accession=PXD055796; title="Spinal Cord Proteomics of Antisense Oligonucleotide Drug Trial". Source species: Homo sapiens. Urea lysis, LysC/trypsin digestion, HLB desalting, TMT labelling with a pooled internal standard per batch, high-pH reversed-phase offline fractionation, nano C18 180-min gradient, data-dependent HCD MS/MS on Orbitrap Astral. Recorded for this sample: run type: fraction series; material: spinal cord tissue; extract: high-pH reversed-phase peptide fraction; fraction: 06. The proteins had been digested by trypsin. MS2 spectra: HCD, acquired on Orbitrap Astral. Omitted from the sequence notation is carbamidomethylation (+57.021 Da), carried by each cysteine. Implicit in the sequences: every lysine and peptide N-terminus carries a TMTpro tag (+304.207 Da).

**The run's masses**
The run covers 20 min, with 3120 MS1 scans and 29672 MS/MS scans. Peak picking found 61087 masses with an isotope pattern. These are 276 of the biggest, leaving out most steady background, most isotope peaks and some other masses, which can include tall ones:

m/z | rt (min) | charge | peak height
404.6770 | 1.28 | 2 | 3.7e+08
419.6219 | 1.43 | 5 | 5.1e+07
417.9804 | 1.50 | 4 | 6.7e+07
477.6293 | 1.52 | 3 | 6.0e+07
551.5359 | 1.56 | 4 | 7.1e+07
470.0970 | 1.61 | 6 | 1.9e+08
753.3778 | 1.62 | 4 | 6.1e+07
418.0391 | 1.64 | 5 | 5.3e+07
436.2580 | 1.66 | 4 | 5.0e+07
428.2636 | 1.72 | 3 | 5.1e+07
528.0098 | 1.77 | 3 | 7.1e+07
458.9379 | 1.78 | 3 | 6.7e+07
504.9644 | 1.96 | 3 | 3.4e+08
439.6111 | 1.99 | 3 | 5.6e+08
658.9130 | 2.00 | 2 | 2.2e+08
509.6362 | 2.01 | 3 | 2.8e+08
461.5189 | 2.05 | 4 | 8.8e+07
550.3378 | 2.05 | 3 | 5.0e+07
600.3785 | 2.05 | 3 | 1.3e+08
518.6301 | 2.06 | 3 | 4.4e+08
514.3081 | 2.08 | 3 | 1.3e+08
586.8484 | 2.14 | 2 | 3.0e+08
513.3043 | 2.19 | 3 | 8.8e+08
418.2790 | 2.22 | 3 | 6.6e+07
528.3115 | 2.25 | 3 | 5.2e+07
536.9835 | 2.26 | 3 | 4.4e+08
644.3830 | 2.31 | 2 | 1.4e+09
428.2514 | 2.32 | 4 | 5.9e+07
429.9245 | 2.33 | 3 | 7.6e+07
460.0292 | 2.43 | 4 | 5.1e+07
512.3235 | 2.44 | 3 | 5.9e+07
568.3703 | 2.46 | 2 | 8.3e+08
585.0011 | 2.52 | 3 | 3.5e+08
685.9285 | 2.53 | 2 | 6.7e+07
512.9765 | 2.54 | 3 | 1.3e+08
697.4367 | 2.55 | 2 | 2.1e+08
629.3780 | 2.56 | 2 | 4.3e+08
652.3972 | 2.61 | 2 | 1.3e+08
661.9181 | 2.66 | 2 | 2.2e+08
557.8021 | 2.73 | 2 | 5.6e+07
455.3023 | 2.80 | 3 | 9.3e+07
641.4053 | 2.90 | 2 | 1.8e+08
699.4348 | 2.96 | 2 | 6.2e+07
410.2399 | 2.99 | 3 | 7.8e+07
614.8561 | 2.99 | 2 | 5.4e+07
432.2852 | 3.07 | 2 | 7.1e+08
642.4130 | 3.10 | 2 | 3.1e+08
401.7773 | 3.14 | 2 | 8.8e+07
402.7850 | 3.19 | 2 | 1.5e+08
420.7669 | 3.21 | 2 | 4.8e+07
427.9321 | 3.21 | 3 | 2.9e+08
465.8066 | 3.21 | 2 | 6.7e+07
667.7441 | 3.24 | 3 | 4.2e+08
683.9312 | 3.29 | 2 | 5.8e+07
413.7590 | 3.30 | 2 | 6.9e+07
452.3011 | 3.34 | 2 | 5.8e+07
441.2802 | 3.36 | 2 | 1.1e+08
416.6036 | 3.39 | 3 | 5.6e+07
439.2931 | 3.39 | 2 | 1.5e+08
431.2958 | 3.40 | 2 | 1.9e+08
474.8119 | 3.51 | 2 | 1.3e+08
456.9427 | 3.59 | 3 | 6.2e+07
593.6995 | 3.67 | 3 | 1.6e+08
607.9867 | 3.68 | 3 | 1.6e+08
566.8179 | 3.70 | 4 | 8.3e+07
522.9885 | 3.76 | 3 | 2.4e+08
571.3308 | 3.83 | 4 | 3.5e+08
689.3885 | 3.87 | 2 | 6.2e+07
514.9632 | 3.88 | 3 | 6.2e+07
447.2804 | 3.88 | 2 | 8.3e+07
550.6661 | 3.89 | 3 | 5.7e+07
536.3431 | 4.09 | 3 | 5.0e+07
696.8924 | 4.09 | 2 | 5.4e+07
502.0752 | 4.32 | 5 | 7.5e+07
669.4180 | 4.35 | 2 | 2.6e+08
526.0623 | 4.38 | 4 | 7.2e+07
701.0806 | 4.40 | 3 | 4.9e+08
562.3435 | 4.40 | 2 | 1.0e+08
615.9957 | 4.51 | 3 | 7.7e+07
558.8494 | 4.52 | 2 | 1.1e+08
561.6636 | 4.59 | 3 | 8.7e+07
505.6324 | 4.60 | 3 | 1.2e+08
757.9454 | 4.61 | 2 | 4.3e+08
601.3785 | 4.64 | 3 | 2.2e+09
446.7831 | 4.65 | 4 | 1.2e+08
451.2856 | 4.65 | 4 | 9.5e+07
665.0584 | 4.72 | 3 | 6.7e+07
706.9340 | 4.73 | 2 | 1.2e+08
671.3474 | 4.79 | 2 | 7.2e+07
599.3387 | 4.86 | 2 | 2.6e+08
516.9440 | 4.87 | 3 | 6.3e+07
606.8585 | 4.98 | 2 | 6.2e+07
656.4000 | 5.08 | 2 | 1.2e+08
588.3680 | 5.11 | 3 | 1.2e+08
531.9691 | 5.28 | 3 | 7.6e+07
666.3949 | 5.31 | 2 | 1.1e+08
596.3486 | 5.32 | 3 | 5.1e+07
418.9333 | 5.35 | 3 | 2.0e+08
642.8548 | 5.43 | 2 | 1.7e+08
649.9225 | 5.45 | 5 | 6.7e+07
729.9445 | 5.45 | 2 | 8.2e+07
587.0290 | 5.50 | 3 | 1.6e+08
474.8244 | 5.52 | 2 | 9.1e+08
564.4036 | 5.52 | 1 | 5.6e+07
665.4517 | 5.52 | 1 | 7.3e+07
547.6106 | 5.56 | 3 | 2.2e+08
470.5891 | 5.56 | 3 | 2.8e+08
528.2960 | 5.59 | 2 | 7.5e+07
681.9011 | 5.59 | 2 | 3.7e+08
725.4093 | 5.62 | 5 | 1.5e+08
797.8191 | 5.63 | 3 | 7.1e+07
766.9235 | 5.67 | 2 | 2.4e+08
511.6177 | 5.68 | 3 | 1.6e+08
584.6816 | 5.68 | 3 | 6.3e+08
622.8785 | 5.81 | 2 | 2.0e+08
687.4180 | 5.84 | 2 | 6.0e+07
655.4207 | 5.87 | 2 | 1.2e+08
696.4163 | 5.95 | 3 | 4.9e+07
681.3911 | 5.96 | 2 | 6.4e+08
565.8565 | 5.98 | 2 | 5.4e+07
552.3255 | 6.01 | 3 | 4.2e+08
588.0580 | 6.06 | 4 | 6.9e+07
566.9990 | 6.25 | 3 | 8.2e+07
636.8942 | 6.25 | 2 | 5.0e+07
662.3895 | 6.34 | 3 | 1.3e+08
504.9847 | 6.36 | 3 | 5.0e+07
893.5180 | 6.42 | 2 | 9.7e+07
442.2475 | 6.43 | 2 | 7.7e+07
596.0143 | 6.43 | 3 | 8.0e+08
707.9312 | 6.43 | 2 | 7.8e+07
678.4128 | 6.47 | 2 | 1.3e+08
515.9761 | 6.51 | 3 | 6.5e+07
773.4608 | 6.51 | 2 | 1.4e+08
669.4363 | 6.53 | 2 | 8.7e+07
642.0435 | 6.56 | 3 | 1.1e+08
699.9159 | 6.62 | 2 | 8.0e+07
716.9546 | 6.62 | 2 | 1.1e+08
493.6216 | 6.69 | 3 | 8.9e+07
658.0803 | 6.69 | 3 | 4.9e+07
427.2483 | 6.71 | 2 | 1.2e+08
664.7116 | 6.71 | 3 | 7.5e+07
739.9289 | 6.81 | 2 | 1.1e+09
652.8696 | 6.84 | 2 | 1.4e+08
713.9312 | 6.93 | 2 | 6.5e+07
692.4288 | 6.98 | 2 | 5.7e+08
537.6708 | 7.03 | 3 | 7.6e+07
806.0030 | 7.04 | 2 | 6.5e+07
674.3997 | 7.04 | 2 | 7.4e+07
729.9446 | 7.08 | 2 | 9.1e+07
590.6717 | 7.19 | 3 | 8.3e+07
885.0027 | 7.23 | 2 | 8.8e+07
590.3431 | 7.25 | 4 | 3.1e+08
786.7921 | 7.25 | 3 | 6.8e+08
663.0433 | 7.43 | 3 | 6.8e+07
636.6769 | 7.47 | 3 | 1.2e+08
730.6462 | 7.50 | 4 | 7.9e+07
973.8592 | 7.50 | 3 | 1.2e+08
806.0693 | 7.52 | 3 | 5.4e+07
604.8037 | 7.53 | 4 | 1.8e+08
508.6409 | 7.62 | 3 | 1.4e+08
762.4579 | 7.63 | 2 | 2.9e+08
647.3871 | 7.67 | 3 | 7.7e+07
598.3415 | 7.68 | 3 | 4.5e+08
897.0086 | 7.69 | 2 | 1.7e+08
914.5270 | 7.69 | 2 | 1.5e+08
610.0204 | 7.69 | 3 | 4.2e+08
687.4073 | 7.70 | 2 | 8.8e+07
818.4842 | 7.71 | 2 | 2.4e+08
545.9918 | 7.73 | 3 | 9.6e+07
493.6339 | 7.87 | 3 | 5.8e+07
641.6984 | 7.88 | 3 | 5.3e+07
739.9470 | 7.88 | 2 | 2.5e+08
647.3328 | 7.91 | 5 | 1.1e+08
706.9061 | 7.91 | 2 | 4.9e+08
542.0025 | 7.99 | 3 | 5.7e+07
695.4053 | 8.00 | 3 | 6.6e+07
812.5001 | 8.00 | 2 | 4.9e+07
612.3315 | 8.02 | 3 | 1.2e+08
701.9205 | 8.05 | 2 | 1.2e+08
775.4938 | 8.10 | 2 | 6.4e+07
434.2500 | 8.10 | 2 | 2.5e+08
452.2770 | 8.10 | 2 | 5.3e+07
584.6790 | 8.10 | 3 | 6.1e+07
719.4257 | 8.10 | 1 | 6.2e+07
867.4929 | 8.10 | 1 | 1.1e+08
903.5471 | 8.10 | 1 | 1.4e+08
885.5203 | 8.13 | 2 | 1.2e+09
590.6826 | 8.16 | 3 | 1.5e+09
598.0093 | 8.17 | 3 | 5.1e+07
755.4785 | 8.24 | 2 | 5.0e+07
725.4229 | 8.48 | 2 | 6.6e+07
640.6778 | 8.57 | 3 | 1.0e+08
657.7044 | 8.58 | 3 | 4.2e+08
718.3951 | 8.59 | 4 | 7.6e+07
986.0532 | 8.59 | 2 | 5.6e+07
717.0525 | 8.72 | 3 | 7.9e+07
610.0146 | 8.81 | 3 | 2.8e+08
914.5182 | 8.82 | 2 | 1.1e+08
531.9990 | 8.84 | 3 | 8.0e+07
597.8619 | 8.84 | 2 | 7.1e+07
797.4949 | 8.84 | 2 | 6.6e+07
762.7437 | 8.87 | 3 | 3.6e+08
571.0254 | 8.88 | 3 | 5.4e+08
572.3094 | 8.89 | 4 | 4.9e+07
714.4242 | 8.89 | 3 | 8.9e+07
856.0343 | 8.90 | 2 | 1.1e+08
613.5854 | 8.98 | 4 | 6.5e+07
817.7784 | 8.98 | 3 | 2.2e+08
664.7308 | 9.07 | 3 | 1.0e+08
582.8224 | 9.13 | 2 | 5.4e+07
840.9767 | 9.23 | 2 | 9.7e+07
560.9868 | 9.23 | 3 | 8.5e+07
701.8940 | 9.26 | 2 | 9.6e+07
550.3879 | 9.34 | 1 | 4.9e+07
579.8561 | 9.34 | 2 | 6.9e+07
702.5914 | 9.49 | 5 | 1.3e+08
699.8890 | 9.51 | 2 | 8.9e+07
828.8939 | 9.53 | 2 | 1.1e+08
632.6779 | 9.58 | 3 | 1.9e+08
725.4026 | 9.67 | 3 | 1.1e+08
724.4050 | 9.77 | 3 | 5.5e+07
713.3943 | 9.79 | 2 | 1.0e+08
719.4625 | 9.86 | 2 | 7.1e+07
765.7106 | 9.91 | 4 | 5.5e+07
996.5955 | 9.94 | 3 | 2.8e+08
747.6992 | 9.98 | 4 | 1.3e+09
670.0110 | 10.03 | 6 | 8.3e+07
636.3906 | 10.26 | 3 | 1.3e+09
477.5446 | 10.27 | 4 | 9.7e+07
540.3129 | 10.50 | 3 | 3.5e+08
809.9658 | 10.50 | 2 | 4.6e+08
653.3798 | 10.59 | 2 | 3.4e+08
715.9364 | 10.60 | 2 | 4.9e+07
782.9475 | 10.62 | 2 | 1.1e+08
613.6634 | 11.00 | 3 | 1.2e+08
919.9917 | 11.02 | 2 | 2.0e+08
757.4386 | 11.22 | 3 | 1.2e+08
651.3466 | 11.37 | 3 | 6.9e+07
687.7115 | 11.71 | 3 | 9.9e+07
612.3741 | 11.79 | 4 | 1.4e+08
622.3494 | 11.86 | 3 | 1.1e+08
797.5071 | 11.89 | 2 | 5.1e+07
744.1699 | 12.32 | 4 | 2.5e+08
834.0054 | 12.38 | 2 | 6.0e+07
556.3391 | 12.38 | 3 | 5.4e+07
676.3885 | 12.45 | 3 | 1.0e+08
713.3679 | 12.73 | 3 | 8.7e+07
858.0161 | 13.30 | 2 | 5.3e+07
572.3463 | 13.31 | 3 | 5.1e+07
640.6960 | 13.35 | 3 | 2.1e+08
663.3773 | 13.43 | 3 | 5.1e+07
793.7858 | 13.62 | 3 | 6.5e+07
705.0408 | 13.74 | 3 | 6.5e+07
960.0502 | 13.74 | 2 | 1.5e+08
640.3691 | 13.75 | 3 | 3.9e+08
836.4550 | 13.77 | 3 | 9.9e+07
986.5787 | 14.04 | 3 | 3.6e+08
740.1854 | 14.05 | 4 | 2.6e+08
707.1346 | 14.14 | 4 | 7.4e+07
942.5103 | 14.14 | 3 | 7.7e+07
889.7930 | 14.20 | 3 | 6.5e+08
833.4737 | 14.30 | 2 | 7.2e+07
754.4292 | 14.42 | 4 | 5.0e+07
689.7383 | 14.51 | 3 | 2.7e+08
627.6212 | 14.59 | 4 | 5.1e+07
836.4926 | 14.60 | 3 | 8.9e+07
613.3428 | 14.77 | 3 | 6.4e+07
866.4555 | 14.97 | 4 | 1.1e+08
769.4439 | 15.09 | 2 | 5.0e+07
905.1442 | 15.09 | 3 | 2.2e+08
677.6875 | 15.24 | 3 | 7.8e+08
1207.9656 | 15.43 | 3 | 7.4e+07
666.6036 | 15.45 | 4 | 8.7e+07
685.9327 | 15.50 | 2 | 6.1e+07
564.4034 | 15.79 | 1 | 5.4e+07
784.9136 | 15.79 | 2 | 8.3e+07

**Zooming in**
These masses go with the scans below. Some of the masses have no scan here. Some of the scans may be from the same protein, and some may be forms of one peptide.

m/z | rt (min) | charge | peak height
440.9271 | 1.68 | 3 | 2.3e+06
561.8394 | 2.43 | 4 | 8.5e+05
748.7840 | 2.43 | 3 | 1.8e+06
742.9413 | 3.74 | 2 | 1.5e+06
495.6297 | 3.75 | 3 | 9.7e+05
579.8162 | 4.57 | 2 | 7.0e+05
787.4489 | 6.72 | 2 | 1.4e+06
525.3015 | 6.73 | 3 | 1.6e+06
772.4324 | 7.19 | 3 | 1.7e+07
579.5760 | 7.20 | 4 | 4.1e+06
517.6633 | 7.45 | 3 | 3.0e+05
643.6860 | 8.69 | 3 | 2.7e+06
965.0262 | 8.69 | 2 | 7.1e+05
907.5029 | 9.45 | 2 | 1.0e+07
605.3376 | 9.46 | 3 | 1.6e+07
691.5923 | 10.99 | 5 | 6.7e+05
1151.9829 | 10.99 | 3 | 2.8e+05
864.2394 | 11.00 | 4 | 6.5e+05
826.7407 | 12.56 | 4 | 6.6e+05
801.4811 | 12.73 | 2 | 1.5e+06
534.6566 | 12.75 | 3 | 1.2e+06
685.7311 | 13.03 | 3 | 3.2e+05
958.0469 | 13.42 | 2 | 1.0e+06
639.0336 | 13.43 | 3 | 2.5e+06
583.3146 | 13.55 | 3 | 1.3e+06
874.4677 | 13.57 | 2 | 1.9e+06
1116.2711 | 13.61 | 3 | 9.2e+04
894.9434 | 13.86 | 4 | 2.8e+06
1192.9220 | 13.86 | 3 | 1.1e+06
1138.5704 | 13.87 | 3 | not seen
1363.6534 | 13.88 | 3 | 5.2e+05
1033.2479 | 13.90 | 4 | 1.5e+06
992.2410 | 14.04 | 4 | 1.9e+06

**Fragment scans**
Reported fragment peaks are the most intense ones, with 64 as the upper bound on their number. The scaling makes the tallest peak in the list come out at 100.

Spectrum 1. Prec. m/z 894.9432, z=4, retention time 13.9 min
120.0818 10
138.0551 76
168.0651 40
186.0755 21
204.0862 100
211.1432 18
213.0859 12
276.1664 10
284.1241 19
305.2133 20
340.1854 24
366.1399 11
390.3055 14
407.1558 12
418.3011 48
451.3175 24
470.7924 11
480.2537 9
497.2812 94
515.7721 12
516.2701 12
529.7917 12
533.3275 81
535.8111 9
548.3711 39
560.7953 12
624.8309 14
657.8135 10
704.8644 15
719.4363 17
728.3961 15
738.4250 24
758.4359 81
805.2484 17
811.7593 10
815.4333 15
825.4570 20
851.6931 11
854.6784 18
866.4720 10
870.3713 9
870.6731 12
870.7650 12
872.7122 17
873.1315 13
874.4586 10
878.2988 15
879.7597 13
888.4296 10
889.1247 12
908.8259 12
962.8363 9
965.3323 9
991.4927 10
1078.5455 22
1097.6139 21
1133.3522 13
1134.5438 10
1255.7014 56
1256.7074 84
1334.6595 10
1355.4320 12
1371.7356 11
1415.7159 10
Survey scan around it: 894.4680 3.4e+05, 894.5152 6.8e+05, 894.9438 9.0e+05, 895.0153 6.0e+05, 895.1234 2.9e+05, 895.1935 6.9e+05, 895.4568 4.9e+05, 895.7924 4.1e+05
Likeliest peptide: unidentified

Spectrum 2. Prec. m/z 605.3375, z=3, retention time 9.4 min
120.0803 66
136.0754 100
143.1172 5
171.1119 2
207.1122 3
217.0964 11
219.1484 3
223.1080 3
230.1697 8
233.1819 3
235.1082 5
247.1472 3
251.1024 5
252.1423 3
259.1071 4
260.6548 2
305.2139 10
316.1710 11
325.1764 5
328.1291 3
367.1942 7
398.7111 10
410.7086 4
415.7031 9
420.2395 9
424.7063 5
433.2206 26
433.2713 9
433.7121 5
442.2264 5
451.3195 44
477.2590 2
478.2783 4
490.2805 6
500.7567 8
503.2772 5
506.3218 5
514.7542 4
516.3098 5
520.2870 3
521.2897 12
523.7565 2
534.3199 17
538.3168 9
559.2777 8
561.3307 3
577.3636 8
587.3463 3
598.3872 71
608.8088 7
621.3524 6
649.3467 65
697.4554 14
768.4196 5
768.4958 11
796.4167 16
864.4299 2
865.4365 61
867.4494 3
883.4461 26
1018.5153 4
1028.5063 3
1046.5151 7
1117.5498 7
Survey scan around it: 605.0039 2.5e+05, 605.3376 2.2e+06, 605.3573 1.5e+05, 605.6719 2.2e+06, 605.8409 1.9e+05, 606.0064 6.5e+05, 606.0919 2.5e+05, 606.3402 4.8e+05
Likeliest peptide: DTQFSYAVFK [99%]
Peak annotations:
136.0754: immonium Y
598.3872: y2
120.0803: immonium F
649.3467: b3
865.4365: b5-H2O
451.3195: y1
883.4461: b5
796.4167: b4
697.4554: y3
521.2897: b2
217.0964: internal FS-H2O
768.4958: y4
305.2139: tag ion
420.2395: b1
1117.5498: b7
1046.5151: b6
621.3524: a3
235.1082: internal FS
768.4196: a4
251.1024: internal SY
143.1172: internal AV-CO
503.2772: b2-H2O
1018.5153: a6
223.1080: internal SY-CO
1028.5063: b6-H2O
207.1122: internal FS-CO
171.1119: internal AV

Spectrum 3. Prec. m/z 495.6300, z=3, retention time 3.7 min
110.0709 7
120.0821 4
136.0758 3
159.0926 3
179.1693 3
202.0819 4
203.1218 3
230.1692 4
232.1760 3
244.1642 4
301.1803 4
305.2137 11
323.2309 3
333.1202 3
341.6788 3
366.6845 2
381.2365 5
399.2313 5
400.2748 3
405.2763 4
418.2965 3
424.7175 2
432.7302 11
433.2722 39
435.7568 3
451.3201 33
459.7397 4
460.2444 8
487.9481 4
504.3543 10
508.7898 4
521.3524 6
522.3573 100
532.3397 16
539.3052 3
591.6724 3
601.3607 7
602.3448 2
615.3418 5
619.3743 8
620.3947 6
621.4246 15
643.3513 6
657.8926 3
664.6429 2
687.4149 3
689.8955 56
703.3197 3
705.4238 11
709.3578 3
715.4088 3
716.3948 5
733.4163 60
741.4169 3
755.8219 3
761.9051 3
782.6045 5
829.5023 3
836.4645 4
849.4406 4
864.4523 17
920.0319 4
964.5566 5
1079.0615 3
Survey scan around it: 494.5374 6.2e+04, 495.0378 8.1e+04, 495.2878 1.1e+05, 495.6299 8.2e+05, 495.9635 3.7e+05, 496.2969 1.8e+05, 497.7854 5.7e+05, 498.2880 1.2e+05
Likeliest peptide: QVSNMVAK [99%]
Peak annotations:
522.3573: y2
733.4163: b4
433.2722: b1
451.3201: y1
864.4523: b5
532.3397: b2
621.4246: y3
305.2137: tag ion
705.4238: a4
619.3743: b3
601.3607: b3-H2O
716.3948: b4-NH3
405.2763: a1
836.4645: a5
202.0819: internal SN
715.4088: b4-H2O
333.1202: internal SNM
602.3448: b3-NH3

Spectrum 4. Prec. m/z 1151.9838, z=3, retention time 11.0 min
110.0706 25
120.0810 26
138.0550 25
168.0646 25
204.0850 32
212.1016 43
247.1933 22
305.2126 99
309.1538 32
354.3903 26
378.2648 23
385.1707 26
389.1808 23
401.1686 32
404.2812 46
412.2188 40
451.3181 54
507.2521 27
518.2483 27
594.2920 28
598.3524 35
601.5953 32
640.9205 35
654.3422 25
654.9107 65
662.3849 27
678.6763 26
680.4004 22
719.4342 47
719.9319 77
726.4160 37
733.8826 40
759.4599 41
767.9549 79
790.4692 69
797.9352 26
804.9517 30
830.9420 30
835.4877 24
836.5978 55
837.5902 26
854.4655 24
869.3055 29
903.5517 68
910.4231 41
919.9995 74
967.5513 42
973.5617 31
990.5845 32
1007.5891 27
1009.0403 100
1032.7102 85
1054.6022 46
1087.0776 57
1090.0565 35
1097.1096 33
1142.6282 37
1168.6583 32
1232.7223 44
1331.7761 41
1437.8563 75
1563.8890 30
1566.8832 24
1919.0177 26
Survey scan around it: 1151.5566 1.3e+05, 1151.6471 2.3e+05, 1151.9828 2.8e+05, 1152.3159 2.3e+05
Likeliest peptide: VKPVFEEPPNPTNVEISLQQM[+15.9949]K picked at isotope +1 [98%]
Peak annotations:
305.2126: tag ion
1032.7102: b4
767.9549: b8²⁺
719.9319: b7²⁺ M+1
1437.8563: b7
790.4692: y4-CH4SO
903.5517: y5-CH4SO
654.9107: b6²⁺
836.5978: b2
451.3181: y1
719.4342: b7²⁺
1054.6022: y6
404.2812: b1
1232.7223: y8-CH4SO
967.5513: y5
759.4599: b8-NH3²⁺
1331.7761: y9-CH4SO
412.2188: internal PTNV
726.4160: y3
598.3524: y2
309.1538: internal PPN
990.5845: y6-CH4SO
507.2521: internal PPNPT
120.0810: immonium F
1919.0177: y14
654.3422: internal PTNVEI
854.4655: y4

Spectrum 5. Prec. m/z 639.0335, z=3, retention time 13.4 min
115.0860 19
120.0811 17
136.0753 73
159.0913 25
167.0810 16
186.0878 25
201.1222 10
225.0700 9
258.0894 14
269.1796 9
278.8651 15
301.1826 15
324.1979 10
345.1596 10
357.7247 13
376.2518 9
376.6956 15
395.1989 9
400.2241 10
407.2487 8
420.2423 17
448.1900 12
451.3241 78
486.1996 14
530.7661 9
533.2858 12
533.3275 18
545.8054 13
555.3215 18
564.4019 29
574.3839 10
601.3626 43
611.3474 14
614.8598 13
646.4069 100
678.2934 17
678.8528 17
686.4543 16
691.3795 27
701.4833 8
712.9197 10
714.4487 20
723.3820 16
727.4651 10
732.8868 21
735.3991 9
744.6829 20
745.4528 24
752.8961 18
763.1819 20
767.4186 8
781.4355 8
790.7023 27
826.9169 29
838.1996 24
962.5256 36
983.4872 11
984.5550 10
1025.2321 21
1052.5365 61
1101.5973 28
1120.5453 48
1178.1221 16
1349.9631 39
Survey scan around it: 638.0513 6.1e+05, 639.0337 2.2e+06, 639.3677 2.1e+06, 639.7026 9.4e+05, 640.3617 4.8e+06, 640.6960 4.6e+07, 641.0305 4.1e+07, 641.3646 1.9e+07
Likeliest peptide: DILPCLDGYLK [98%]
Peak annotations:
646.4069: b3
451.3241: y1
136.0753: immonium Y
564.4019: y2
533.3275: b2
420.2423: b1
486.1996: internal PCLD
727.4651: y3

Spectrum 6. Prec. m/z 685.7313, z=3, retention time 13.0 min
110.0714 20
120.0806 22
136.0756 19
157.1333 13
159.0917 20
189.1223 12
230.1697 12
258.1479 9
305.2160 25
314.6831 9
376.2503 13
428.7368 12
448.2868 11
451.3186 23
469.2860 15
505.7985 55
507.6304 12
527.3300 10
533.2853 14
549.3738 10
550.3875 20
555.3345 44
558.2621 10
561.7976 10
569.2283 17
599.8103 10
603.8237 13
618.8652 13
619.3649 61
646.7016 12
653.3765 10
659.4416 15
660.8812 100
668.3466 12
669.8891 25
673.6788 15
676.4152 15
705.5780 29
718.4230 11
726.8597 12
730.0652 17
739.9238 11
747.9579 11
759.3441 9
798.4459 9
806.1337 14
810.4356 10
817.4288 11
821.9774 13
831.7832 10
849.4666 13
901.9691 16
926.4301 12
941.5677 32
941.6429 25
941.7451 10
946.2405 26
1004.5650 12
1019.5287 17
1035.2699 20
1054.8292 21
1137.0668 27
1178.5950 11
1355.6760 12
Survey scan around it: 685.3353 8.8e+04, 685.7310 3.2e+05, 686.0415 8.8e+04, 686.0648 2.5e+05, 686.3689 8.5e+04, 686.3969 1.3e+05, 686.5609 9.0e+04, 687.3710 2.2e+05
Likeliest peptide: AVLAHVDVQTLSSQLAV [99%]
Peak annotations:
660.8812: b10-H2O²⁺
619.3649: b9²⁺
505.7985: b7²⁺
555.3345: b8²⁺
669.8891: b10²⁺
305.2160: tag ion
110.0714: immonium H
659.4416: b4
376.2503: b1
189.1223: y2
448.2868: b6²⁺

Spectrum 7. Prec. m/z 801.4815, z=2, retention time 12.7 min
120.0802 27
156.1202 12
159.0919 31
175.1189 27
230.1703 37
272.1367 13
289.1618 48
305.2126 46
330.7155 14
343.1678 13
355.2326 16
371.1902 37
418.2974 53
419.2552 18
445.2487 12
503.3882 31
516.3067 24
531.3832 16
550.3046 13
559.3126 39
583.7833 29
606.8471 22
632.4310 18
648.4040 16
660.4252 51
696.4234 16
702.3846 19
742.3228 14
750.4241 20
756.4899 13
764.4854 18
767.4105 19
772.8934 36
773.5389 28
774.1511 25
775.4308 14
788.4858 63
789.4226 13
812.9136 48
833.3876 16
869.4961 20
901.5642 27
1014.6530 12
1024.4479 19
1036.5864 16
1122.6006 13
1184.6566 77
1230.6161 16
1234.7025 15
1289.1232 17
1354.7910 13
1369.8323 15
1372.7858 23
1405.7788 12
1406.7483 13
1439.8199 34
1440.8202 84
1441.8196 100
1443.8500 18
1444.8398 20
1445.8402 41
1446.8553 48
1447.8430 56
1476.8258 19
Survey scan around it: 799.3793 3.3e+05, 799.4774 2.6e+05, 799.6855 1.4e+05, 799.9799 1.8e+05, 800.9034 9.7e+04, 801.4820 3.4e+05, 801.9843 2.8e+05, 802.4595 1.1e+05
Likeliest peptide: LLEQILVAENR [99%]
Peak annotations:
1184.6566: y10
788.4858: b4
418.2974: b1
660.4252: b3
289.1618: y2
305.2126: tag ion
371.1902: internal LEQ
503.3882: a2
901.5642: b5
175.1189: y1
632.4310: a3
531.3832: b2
355.2326: internal QIL
272.1367: y2-NH3
1014.6530: b6

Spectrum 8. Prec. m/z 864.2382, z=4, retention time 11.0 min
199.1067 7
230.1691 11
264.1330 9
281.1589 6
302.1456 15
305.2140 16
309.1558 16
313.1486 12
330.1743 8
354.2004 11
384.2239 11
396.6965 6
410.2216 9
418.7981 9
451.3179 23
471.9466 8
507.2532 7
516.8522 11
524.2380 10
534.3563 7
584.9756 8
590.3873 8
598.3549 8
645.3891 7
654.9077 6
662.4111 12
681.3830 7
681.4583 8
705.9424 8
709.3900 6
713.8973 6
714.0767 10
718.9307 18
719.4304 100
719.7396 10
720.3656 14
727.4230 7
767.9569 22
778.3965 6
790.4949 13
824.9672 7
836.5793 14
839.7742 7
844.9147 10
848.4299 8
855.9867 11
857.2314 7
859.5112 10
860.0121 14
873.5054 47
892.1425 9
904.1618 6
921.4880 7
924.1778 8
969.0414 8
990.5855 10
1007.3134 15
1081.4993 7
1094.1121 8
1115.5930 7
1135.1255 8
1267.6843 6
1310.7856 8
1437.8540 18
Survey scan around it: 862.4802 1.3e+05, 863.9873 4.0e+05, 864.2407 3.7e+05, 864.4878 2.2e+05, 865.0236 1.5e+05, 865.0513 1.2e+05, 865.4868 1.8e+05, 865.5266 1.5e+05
Likeliest peptide: VKPVFEEPPNPTNVEISLQQM[+15.9949]K picked at isotope +1 [90%]
Peak annotations:
719.4304: b7²⁺
873.5054: b10²⁺
451.3179: y1
767.9569: b8²⁺
1437.8540: b7
305.2140: tag ion
309.1558: internal PPN
836.5793: b2
313.1486: internal NPT
662.4111: y3-CH4SO
516.8522: b4²⁺
990.5855: y6-CH4SO
418.7981: b2²⁺
1135.1255: b15-NH3²⁺
590.3873: b5²⁺
598.3549: y2
534.3563: y2-CH4SO
507.2532: internal PPNPT
654.9077: b6²⁺
709.3900: y3-NH3

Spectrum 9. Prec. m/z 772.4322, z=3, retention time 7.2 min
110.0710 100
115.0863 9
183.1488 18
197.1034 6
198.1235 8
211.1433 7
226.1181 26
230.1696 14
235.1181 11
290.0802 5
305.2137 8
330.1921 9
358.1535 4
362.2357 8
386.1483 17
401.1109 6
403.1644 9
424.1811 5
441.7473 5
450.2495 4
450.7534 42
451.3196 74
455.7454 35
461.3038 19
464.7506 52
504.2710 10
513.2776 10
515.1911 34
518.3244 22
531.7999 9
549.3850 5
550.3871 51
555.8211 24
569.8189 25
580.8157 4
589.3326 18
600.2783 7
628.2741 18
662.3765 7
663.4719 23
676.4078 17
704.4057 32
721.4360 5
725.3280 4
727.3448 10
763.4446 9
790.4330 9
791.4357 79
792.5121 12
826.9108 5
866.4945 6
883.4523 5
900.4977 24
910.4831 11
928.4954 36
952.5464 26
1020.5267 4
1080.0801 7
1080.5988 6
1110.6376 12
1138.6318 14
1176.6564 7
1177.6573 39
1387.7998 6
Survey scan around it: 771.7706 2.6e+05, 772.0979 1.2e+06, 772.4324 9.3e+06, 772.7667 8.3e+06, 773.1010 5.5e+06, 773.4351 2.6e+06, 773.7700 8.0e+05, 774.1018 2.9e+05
Likeliest peptide: GVGWSHPLPQCEIVK [99%]
Peak annotations:
110.0710: immonium H
791.4357: b5
451.3196: y1
464.7506: b6²⁺
550.3871: y2
1177.6573: y7
928.4954: b6
455.7454: b6-H2O²⁺
515.1911: internal PQCE
704.4057: b4
226.1181: internal PQ
952.5464: y5
569.8189: b8²⁺
900.4977: a6
663.4719: y3
518.3244: b3
461.3038: b2
183.1488: internal PL-CO
628.2741: internal PQCEI
589.3326: y7²⁺
676.4078: a4
386.1483: internal PQC
1138.6318: b8
792.5121: y4
1110.6376: a8
235.1181: internal HP
910.4831: b6-H2O
727.3448: internal PQCEIV
513.2776: b7²⁺
504.2710: b7-H2O²⁺
531.7999: y6-H2O²⁺
763.4446: a5
403.1644: internal CEI
305.2137: tag ion
198.1235: internal PQ-CO
362.2357: b1
211.1433: internal PL
1387.7998: y9
1080.5988: y6
826.9108: b12²⁺
290.0802: internal CE
883.4523: b13²⁺
725.3280: internal PLPQCE
580.8157: y7-NH3²⁺

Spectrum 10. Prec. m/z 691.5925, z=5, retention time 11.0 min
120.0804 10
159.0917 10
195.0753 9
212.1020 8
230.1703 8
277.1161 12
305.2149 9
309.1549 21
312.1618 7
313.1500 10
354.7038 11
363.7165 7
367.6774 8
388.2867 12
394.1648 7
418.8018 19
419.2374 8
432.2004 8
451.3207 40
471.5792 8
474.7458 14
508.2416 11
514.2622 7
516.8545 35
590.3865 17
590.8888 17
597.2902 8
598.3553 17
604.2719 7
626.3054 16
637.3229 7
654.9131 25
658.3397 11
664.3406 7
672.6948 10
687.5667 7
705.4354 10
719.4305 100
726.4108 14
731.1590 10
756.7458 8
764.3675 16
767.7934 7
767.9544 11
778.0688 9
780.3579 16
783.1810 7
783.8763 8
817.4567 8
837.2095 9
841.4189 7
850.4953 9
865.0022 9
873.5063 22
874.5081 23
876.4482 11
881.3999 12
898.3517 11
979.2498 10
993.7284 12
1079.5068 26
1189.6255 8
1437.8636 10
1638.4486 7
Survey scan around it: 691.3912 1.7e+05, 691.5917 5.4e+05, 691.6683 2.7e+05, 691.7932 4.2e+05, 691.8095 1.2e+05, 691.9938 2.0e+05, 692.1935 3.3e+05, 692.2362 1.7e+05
Likeliest peptide: VKPVFEEPPNPTNVEISLQQM[+15.9949]K picked at isotope +1 [90%]
Peak annotations:
719.4305: b7²⁺
451.3207: y1
516.8545: b4²⁺
654.9131: b6²⁺
873.5063: b10²⁺
309.1549: internal PPN
418.8018: b2²⁺
590.8888: b5²⁺ M+1
590.3865: b5²⁺
598.3553: y2
726.4108: y3
767.9544: b8²⁺
1437.8636: b7
313.1500: internal NPT
120.0804: immonium F
305.2149: tag ion
865.0022: b10-NH3²⁺
363.7165: y3²⁺

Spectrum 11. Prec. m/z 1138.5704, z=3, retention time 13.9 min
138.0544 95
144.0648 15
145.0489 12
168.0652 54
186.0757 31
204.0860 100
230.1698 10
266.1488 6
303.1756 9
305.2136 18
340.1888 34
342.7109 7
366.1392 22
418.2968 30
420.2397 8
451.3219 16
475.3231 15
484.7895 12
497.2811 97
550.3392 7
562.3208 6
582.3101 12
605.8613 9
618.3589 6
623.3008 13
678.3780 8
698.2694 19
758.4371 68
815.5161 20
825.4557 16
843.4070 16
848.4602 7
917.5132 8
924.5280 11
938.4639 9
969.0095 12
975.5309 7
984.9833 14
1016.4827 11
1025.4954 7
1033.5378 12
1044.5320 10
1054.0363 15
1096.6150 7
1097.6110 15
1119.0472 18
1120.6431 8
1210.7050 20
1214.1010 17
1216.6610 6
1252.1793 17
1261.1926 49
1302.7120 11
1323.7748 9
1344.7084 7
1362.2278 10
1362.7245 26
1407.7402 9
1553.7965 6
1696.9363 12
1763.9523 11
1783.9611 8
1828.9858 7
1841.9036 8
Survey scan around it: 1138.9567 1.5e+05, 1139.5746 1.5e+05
Likeliest peptide: IGPGEPLELLCN[+892.3172]VSGALPPAGR [90%]
Peak annotations:
204.0860: HexNAc
497.2811: y5
138.0544: HexNAc fragment
758.4371: b5
168.0652: HexNAc-2H2O
1261.1926: Y0²⁺
340.1888: internal EPL
186.0757: HexNAc-H2O
418.2968: b1
1362.7245: Y1²⁺
366.1392: HexHexNAc
1210.7050: b9
305.2136: tag ion
825.4557: y9
144.0648: HexNAc fragment
1097.6110: b8
475.3231: b2
623.3008: internal PGEPLE
1696.9363: b13
1763.9523: y17
924.5280: y10
1407.7402: y14-NH3
1323.7748: b10
303.1756: y3
1783.9611: b14
1553.7965: y15
266.1488: internal PPA

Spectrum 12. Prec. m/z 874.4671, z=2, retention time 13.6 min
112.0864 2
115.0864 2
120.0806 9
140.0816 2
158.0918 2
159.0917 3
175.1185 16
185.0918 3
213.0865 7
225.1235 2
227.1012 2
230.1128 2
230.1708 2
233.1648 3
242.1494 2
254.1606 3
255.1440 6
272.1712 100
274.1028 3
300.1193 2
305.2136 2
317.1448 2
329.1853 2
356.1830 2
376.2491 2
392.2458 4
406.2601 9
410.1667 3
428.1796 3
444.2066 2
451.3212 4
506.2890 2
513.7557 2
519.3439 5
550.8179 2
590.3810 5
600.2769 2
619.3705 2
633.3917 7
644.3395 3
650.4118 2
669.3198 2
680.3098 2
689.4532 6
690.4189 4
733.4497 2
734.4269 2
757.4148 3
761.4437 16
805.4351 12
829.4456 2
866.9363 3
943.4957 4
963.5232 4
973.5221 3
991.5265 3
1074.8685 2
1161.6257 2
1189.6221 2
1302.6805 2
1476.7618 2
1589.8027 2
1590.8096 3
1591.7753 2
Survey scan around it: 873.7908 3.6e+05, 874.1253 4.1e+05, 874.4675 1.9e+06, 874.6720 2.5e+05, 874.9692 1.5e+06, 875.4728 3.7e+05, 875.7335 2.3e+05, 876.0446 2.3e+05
Likeliest peptide: SNLADWLGSLDPR [99%]
Peak annotations:
272.1712: y2
175.1185: y1
805.4351: b5
213.0865: internal DP
255.1440: y2-NH3
392.2458: b1
690.4189: b4
943.4957: y8
963.5232: a6
991.5265: b6
254.1606: y2-H2O
185.0918: internal DP-CO
159.0917: immonium W
644.3395: y6
757.4148: y7
619.3705: b3
1161.6257: b8
506.2890: b2
112.0864: immonium R-NH3
1476.7618: b11
305.2136: tag ion
158.0918: y1-NH3

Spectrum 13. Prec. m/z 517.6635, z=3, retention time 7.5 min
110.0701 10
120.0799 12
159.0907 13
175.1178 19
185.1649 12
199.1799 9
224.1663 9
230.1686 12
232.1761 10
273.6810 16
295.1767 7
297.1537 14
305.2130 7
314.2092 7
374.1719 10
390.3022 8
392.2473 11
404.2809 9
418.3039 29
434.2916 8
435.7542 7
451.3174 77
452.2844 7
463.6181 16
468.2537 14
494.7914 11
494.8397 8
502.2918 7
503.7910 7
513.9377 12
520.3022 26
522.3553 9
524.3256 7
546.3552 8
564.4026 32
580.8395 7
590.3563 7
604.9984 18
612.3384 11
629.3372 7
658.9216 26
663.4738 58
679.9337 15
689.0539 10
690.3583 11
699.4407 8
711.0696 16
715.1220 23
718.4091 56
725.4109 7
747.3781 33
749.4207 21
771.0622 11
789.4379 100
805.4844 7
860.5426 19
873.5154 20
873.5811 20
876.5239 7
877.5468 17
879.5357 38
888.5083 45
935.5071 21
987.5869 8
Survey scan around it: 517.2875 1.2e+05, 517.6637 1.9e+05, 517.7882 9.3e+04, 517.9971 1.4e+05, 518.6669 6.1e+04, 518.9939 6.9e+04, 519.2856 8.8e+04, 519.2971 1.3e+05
Likeliest peptide: LQGDAVVLK [99%]
Peak annotations:
789.4379: b5
451.3174: y1
663.4738: y3
718.4091: b4
888.5083: b6
564.4026: y2
418.3039: b1
987.5869: b7
390.3022: a1
546.3552: b2
434.2916: y1-NH3
305.2130: tag ion

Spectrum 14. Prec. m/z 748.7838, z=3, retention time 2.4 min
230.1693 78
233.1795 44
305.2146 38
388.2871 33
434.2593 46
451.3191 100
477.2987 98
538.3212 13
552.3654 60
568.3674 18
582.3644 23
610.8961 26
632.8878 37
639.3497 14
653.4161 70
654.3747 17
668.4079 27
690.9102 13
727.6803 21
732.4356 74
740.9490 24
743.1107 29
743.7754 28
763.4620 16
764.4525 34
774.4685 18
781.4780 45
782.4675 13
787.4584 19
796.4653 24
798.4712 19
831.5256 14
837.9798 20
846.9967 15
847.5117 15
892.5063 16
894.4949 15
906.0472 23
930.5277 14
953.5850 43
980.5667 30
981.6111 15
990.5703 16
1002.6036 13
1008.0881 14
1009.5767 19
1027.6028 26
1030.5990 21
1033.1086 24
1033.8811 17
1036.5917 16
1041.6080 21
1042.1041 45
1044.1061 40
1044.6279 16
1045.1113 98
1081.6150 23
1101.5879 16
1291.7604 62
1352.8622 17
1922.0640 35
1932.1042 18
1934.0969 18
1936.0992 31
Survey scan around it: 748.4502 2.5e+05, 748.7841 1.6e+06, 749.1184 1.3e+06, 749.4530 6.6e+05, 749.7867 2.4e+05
Likeliest peptide: ESKPLTAQQTTK [99%]
Peak annotations:
451.3191: y1
477.2987: b3²⁺
732.4356: b8²⁺
653.4161: y3
1291.7604: y9
552.3654: y2
434.2593: b1
781.4780: y4
953.5850: b3
305.2146: tag ion
632.8878: b6²⁺
764.4525: y4-NH3
980.5667: y6
743.1107: prec-NH3³⁺
668.4079: b7²⁺
796.4653: b9²⁺
1081.6150: y7
906.0472: y11²⁺
582.3644: b5²⁺
837.9798: b10-H2O²⁺
787.4584: b9-H2O²⁺
892.5063: y5-NH3
763.4620: y4-H2O
846.9967: b10²⁺

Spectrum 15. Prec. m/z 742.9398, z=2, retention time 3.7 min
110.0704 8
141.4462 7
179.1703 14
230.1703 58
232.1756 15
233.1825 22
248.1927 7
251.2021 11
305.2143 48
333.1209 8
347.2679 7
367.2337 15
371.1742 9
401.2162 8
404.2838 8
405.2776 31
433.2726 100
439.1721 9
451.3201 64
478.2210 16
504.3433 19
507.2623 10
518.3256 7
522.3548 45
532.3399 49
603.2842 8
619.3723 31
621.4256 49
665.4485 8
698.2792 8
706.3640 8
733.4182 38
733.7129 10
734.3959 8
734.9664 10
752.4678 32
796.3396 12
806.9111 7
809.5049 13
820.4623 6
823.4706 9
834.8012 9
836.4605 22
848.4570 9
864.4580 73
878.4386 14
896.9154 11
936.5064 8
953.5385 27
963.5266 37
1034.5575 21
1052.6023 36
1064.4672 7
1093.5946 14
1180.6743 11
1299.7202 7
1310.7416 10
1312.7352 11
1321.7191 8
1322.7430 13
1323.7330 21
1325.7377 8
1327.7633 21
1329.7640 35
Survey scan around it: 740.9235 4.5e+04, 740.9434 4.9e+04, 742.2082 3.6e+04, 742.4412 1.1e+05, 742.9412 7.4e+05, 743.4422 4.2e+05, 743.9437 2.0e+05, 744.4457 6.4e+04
The same neutral mass as scan 3, at another charge and at about the same time. The peaks in common include scan 3's b1, b2, b3, b4, b5, y1, y2 and y3.
Likeliest peptide: QVSNMVAK [99%]
Peak annotations:
433.2726: b1
864.4580: b5
451.3201: y1
532.3399: b2
621.4256: y3
305.2143: tag ion
522.3548: y2
733.4182: b4
963.5266: b6
1052.6023: y7
752.4678: y4
619.3723: b3
405.2776: a1
953.5385: y6
836.4605: a5
1034.5575: b7
504.3433: a2
333.1209: internal SNM
936.5064: y6-NH3

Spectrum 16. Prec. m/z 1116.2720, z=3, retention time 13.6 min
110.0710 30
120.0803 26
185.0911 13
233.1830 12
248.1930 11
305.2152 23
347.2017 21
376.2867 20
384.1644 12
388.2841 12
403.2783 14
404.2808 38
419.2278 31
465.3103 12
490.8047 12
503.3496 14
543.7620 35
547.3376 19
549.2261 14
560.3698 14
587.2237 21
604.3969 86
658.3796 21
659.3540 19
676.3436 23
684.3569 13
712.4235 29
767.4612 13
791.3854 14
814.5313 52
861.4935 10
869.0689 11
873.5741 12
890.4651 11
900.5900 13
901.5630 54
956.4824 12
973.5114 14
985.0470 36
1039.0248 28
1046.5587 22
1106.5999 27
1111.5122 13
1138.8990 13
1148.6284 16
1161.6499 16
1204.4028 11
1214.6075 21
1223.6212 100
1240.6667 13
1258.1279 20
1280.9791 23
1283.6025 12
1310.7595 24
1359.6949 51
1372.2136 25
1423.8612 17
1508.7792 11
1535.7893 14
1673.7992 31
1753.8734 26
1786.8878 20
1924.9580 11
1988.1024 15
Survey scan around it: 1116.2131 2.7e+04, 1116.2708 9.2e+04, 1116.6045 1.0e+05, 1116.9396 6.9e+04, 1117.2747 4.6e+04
Likeliest peptide: VVTPLSPPTNLHLEANPDTGVLTVSWER [90%]
Peak annotations:
1223.6212: y22²⁺
604.3969: b3
901.5630: b6
814.5313: b5
1359.6949: y12
404.2808: b1
1673.7992: y15
110.0710: immonium H
1372.2136: y25²⁺
1310.7595: b10
676.3436: y5
305.2152: tag ion
1046.5587: y9
1214.6075: y22-H2O²⁺
1786.8878: y16
376.2867: a1
1258.1279: y23-H2O²⁺
1988.1024: b16
503.3496: b2
185.0911: internal SP
873.5741: a6
890.4651: y7

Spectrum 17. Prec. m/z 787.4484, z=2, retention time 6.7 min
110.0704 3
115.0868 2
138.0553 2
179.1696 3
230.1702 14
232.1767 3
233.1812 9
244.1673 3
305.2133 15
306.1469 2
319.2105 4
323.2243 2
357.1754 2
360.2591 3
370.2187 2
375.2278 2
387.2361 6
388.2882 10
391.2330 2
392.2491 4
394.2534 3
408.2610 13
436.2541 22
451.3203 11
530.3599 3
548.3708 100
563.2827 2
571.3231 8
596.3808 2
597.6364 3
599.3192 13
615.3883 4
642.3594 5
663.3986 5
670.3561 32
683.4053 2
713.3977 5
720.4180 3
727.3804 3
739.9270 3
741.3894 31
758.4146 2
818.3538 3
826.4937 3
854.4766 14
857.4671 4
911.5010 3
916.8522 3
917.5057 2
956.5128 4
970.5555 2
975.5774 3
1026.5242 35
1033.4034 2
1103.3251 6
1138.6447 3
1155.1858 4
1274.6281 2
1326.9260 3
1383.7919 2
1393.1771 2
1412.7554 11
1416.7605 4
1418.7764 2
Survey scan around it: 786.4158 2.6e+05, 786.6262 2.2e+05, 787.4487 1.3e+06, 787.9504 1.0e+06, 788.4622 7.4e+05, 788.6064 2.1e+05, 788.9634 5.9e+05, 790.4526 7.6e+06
Likeliest peptide: MYAALGDPK [99%]
Peak annotations:
548.3708: y2
1026.5242: b7
670.3561: b3
741.3894: b4
436.2541: b1
305.2133: tag ion
854.4766: b5
408.2610: a1
599.3192: b2
451.3203: y1
571.3231: a2
642.3594: a3
713.3977: a4
663.3986: y3
720.4180: y4
530.3599: y2-H2O
911.5010: b6
975.5774: y7
1138.6447: y8
306.1469: internal YAA
357.1754: internal ALGD

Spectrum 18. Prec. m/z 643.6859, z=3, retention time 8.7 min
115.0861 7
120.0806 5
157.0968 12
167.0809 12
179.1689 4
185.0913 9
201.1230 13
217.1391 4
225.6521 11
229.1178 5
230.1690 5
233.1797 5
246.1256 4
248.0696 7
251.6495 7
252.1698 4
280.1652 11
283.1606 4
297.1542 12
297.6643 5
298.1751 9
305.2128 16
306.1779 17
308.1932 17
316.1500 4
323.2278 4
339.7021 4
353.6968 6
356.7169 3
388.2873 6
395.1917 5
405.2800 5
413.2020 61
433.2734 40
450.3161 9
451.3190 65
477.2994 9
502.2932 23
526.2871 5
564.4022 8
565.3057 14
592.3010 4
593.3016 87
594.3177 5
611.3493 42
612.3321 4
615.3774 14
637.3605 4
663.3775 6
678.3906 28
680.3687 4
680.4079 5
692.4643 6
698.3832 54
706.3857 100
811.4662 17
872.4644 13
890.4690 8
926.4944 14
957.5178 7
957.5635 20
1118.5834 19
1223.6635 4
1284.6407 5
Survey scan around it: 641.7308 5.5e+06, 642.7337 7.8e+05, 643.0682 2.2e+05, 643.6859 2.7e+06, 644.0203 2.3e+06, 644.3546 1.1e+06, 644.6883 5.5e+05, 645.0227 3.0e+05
Likeliest peptide: QCLPSLDLSCK [99%]
Peak annotations:
706.3857: b3
593.3016: b2
451.3190: y1
413.2020: internal PSLD
698.3832: y3
611.3493: y2
433.2734: b1
678.3906: a3
1118.5834: b7
306.1779: y2²⁺
811.4662: y4
305.2128: tag ion
926.4944: y5
565.3057: a2
872.4644: b5-H2O
201.1230: internal SL
167.0809: internal PS-H2O
157.0968: internal PS-CO
280.1652: internal LPS-H2O
185.0913: internal PS
298.1751: internal LPS
890.4690: b5
248.0696: internal SC
526.2871: internal PSLDL
405.2800: a1
297.6643: y2-NH3²⁺
594.3177: y2-NH3
229.1178: internal LD
316.1500: internal SLD
612.3321: y8²⁺
680.3687: y3-H2O
1223.6635: y8

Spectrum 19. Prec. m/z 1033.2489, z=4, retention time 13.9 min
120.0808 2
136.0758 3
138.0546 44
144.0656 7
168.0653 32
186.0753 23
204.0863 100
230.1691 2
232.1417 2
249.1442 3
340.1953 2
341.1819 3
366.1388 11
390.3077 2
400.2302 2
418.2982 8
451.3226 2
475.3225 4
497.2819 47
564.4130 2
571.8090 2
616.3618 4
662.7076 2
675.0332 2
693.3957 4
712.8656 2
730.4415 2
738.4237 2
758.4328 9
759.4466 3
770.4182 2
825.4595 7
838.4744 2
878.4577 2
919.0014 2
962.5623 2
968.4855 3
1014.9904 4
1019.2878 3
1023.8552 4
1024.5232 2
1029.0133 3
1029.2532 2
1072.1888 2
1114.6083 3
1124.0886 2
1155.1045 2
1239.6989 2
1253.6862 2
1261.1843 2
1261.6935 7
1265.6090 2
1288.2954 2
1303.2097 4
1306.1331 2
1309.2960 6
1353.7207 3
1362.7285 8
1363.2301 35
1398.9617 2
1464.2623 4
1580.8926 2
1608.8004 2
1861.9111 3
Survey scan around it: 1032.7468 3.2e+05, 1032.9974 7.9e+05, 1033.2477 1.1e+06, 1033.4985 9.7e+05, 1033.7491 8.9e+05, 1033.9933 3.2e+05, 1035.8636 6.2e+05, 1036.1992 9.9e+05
Likeliest peptide: IGPGEPLELLCNVSGALPPAGR carrying about 1607 Da of N-glycan of unsettled composition, taking the precursor as the M+2 isotope peak [90%]
Peak annotations:
204.0863: HexNAc
497.2819: y5
138.0546: HexNAc fragment
168.0653: HexNAc-2H2O
186.0753: HexNAc-H2O
366.1388: HexHexNAc
758.4328: b5
418.2982: b1
1362.7285: Y1²⁺
144.0656: HexNAc fragment
825.4595: y9
1464.2623: Y2²⁺
475.3225: b2
249.1442: y5²⁺
232.1417: y2
738.4237: y8
400.2302: y4
1261.1843: Y0²⁺
390.3077: a1
730.4415: a5

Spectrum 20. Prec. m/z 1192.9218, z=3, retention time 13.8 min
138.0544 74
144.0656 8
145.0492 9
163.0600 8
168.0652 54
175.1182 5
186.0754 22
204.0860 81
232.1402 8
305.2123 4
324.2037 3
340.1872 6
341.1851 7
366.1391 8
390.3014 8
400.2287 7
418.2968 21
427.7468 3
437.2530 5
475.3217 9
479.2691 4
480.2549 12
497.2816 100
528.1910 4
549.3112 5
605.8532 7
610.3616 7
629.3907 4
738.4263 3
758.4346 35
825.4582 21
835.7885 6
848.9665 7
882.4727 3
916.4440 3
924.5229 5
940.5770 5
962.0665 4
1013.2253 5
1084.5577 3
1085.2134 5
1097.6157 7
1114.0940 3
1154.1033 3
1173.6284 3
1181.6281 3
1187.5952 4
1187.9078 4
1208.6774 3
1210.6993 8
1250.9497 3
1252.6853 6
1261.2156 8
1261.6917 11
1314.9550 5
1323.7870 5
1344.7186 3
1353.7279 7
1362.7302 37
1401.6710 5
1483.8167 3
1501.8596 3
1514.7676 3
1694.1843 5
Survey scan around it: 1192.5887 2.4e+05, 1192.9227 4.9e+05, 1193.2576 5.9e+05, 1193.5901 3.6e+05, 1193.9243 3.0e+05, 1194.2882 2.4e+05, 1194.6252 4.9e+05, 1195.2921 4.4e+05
Likeliest peptide: IGPGEPLELLCN[+1054.3700]VSGALPPAGR picked at isotope +1 [90%]
Peak annotations:
497.2816: y5
204.0860: HexNAc
138.0544: HexNAc fragment
168.0652: HexNAc-2H2O
1362.7302: Y1²⁺
758.4346: b5
186.0754: HexNAc-H2O
418.2968: b1
825.4582: y9
480.2549: y5-NH3
475.3217: b2
390.3014: a1
232.1402: y2
366.1391: HexHexNAc
144.0656: HexNAc fragment
1210.6993: b9
610.3616: y6
1097.6157: b8
400.2287: y4
340.1872: internal EPL
175.1182: y1
924.5229: y10
1323.7870: b10
528.1910: Hex2HexNAc
305.2123: tag ion
629.3907: b4
1084.5577: Y4³⁺
738.4263: y8
882.4727: y17²⁺
1483.8167: b11

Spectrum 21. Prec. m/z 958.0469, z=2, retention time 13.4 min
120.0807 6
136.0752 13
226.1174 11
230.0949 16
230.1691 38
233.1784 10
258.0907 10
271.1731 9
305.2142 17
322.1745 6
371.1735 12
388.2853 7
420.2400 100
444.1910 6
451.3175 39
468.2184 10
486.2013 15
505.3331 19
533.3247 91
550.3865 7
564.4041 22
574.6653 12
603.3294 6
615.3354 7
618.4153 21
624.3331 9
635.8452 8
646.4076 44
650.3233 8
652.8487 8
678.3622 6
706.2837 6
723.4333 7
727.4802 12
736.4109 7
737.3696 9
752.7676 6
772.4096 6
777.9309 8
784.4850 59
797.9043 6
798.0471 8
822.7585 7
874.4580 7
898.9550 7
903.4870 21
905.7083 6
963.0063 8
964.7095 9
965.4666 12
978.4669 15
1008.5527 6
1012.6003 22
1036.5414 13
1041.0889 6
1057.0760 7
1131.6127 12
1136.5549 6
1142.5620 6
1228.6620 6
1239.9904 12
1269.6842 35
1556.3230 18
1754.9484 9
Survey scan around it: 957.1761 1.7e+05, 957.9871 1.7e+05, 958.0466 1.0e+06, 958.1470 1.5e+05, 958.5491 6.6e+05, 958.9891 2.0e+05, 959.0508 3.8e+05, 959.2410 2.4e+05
Same neutral mass as scan 5, in a different charge state and at about the same time. The peaks in common include that scan's b1, b2, b3, y1 and y2.
Likeliest peptide: DILPCLDGYLK [99%]
Peak annotations:
420.2400: b1
533.3247: b2
784.4850: y4
646.4076: b3
451.3175: y1
1269.6842: y8
1012.6003: y6
564.4041: y2
903.4870: b5
618.4153: a3
505.3331: a2
305.2142: tag ion
230.0949: internal PC-CO
486.2013: internal PCLD
136.0752: immonium Y
1131.6127: b7
371.1735: internal LPC
258.0907: internal PC
706.2837: internal PCLDGY

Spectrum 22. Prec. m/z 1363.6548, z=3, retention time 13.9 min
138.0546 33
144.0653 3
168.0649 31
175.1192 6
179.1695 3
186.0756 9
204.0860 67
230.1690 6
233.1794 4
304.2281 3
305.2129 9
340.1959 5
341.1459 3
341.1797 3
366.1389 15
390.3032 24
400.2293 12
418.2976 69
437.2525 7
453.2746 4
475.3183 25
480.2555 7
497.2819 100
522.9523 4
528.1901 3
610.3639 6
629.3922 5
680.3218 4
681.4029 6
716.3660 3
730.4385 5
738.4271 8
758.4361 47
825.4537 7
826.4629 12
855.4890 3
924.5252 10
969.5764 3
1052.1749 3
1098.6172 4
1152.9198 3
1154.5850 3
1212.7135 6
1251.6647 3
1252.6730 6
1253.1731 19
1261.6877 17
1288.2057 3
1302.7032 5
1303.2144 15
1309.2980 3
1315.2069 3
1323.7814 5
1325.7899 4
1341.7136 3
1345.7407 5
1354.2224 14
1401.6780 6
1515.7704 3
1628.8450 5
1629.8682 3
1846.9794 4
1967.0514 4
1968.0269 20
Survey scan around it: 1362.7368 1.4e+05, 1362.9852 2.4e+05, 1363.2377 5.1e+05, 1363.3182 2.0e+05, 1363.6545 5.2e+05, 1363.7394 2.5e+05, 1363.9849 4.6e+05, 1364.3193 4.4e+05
Likeliest peptide: unidentified

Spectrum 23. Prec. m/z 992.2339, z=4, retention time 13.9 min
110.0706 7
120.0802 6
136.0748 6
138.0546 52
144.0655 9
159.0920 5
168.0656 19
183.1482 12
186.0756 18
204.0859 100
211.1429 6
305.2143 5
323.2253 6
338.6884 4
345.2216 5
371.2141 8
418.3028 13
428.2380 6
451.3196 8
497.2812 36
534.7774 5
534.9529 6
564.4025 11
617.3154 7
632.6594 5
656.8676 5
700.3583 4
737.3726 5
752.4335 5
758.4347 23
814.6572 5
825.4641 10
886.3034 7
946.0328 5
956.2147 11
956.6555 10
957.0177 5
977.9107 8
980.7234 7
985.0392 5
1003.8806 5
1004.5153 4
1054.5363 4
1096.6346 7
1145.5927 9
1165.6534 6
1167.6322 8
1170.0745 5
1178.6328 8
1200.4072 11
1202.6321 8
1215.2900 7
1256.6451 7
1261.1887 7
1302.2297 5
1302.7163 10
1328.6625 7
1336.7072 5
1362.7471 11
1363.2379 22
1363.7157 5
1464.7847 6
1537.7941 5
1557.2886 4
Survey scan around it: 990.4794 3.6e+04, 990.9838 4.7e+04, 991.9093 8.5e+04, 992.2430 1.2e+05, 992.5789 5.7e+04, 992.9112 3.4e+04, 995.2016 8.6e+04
Likeliest peptide: no peptide assigned

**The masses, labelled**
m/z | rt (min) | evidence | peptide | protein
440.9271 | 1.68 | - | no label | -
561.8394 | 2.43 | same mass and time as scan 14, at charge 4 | ESKPLTAQQTTK | FN1
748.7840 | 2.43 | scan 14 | ESKPLTAQQTTK | FN1
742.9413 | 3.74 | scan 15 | QVSNMVAK | PRKDC
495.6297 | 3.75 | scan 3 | QVSNMVAK | PRKDC
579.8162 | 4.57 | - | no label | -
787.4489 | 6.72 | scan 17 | MYAALGDPK | PRKDC
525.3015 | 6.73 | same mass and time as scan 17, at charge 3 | MYAALGDPK | PRKDC
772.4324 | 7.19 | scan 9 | GVGWSHPLPQCEIVK | C4BPA
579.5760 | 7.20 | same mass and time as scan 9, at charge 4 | GVGWSHPLPQCEIVK | C4BPA
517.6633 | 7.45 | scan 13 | LQGDAVVLK | IGSF8
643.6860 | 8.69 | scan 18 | QCLPSLDLSCK | PRKDC
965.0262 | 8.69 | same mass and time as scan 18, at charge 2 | QCLPSLDLSCK | PRKDC
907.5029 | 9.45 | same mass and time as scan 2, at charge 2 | DTQFSYAVFK | IGSF8
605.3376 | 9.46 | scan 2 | DTQFSYAVFK | IGSF8
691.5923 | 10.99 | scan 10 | VKPVFEEPPNPTNVEISLQQM[+15.9949]K picked at isotope +1 | TMOD2
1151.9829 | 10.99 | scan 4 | VKPVFEEPPNPTNVEISLQQM[+15.9949]K picked at isotope +1 | TMOD2
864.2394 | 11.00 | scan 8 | VKPVFEEPPNPTNVEISLQQM[+15.9949]K picked at isotope +1 | TMOD2
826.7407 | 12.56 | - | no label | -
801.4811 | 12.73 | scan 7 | LLEQILVAENR | SARM1
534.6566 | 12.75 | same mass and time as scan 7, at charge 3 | LLEQILVAENR | SARM1
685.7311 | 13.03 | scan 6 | AVLAHVDVQTLSSQLAV | IGSF8
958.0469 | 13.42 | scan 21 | DILPCLDGYLK | PRKDC
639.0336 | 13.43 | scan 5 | DILPCLDGYLK | PRKDC
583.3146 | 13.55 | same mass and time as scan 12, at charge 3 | SNLADWLGSLDPR | SARM1
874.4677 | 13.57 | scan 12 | SNLADWLGSLDPR | SARM1
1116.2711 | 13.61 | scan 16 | VVTPLSPPTNLHLEANPDTGVLTVSWER | FN1
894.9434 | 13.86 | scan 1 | no label | -
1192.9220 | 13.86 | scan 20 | IGPGEPLELLCN[+1054.3700]VSGALPPAGR picked at isotope +1 | IGSF8
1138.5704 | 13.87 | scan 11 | IGPGEPLELLCN[+892.3172]VSGALPPAGR | IGSF8
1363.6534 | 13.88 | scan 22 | no label | -
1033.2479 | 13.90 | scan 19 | IGPGEPLELLCNVSGALPPAGR plus an N-glycan near 1607 Da; its composition is open, taking the precursor as the M+2 isotope peak | IGSF8
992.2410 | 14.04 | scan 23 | no label | -

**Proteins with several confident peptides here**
- Scans 2, 6, 11, 13, 19 and 20: 4 peptides of Immunoglobulin superfamily member 8 (IGSF8, Q969P0). These scans cover residues 83-92, 105-113, 291-307 and 316-337 of its 613 residues.
- Scans 3, 5, 15, 17, 18 and 21: 4 peptides of DNA-dependent protein kinase catalytic subunit (PRKDC, P78527). These scans cover residues 322-329, 791-801, 1498-1508 and 3613-3621 of its 4128 residues.
- Scans 7 and 12: 2 peptides of NAD(+) hydrolase SARM1 (SARM1, Q6SZW1). These scans cover residues 147-157 and 485-497 of its 724 residues.
- Scans 14 and 16: 2 peptides of Fibronectin (FN1, P02751). These scans cover residues 985-996 and 1170-1197 of its 2477 residues.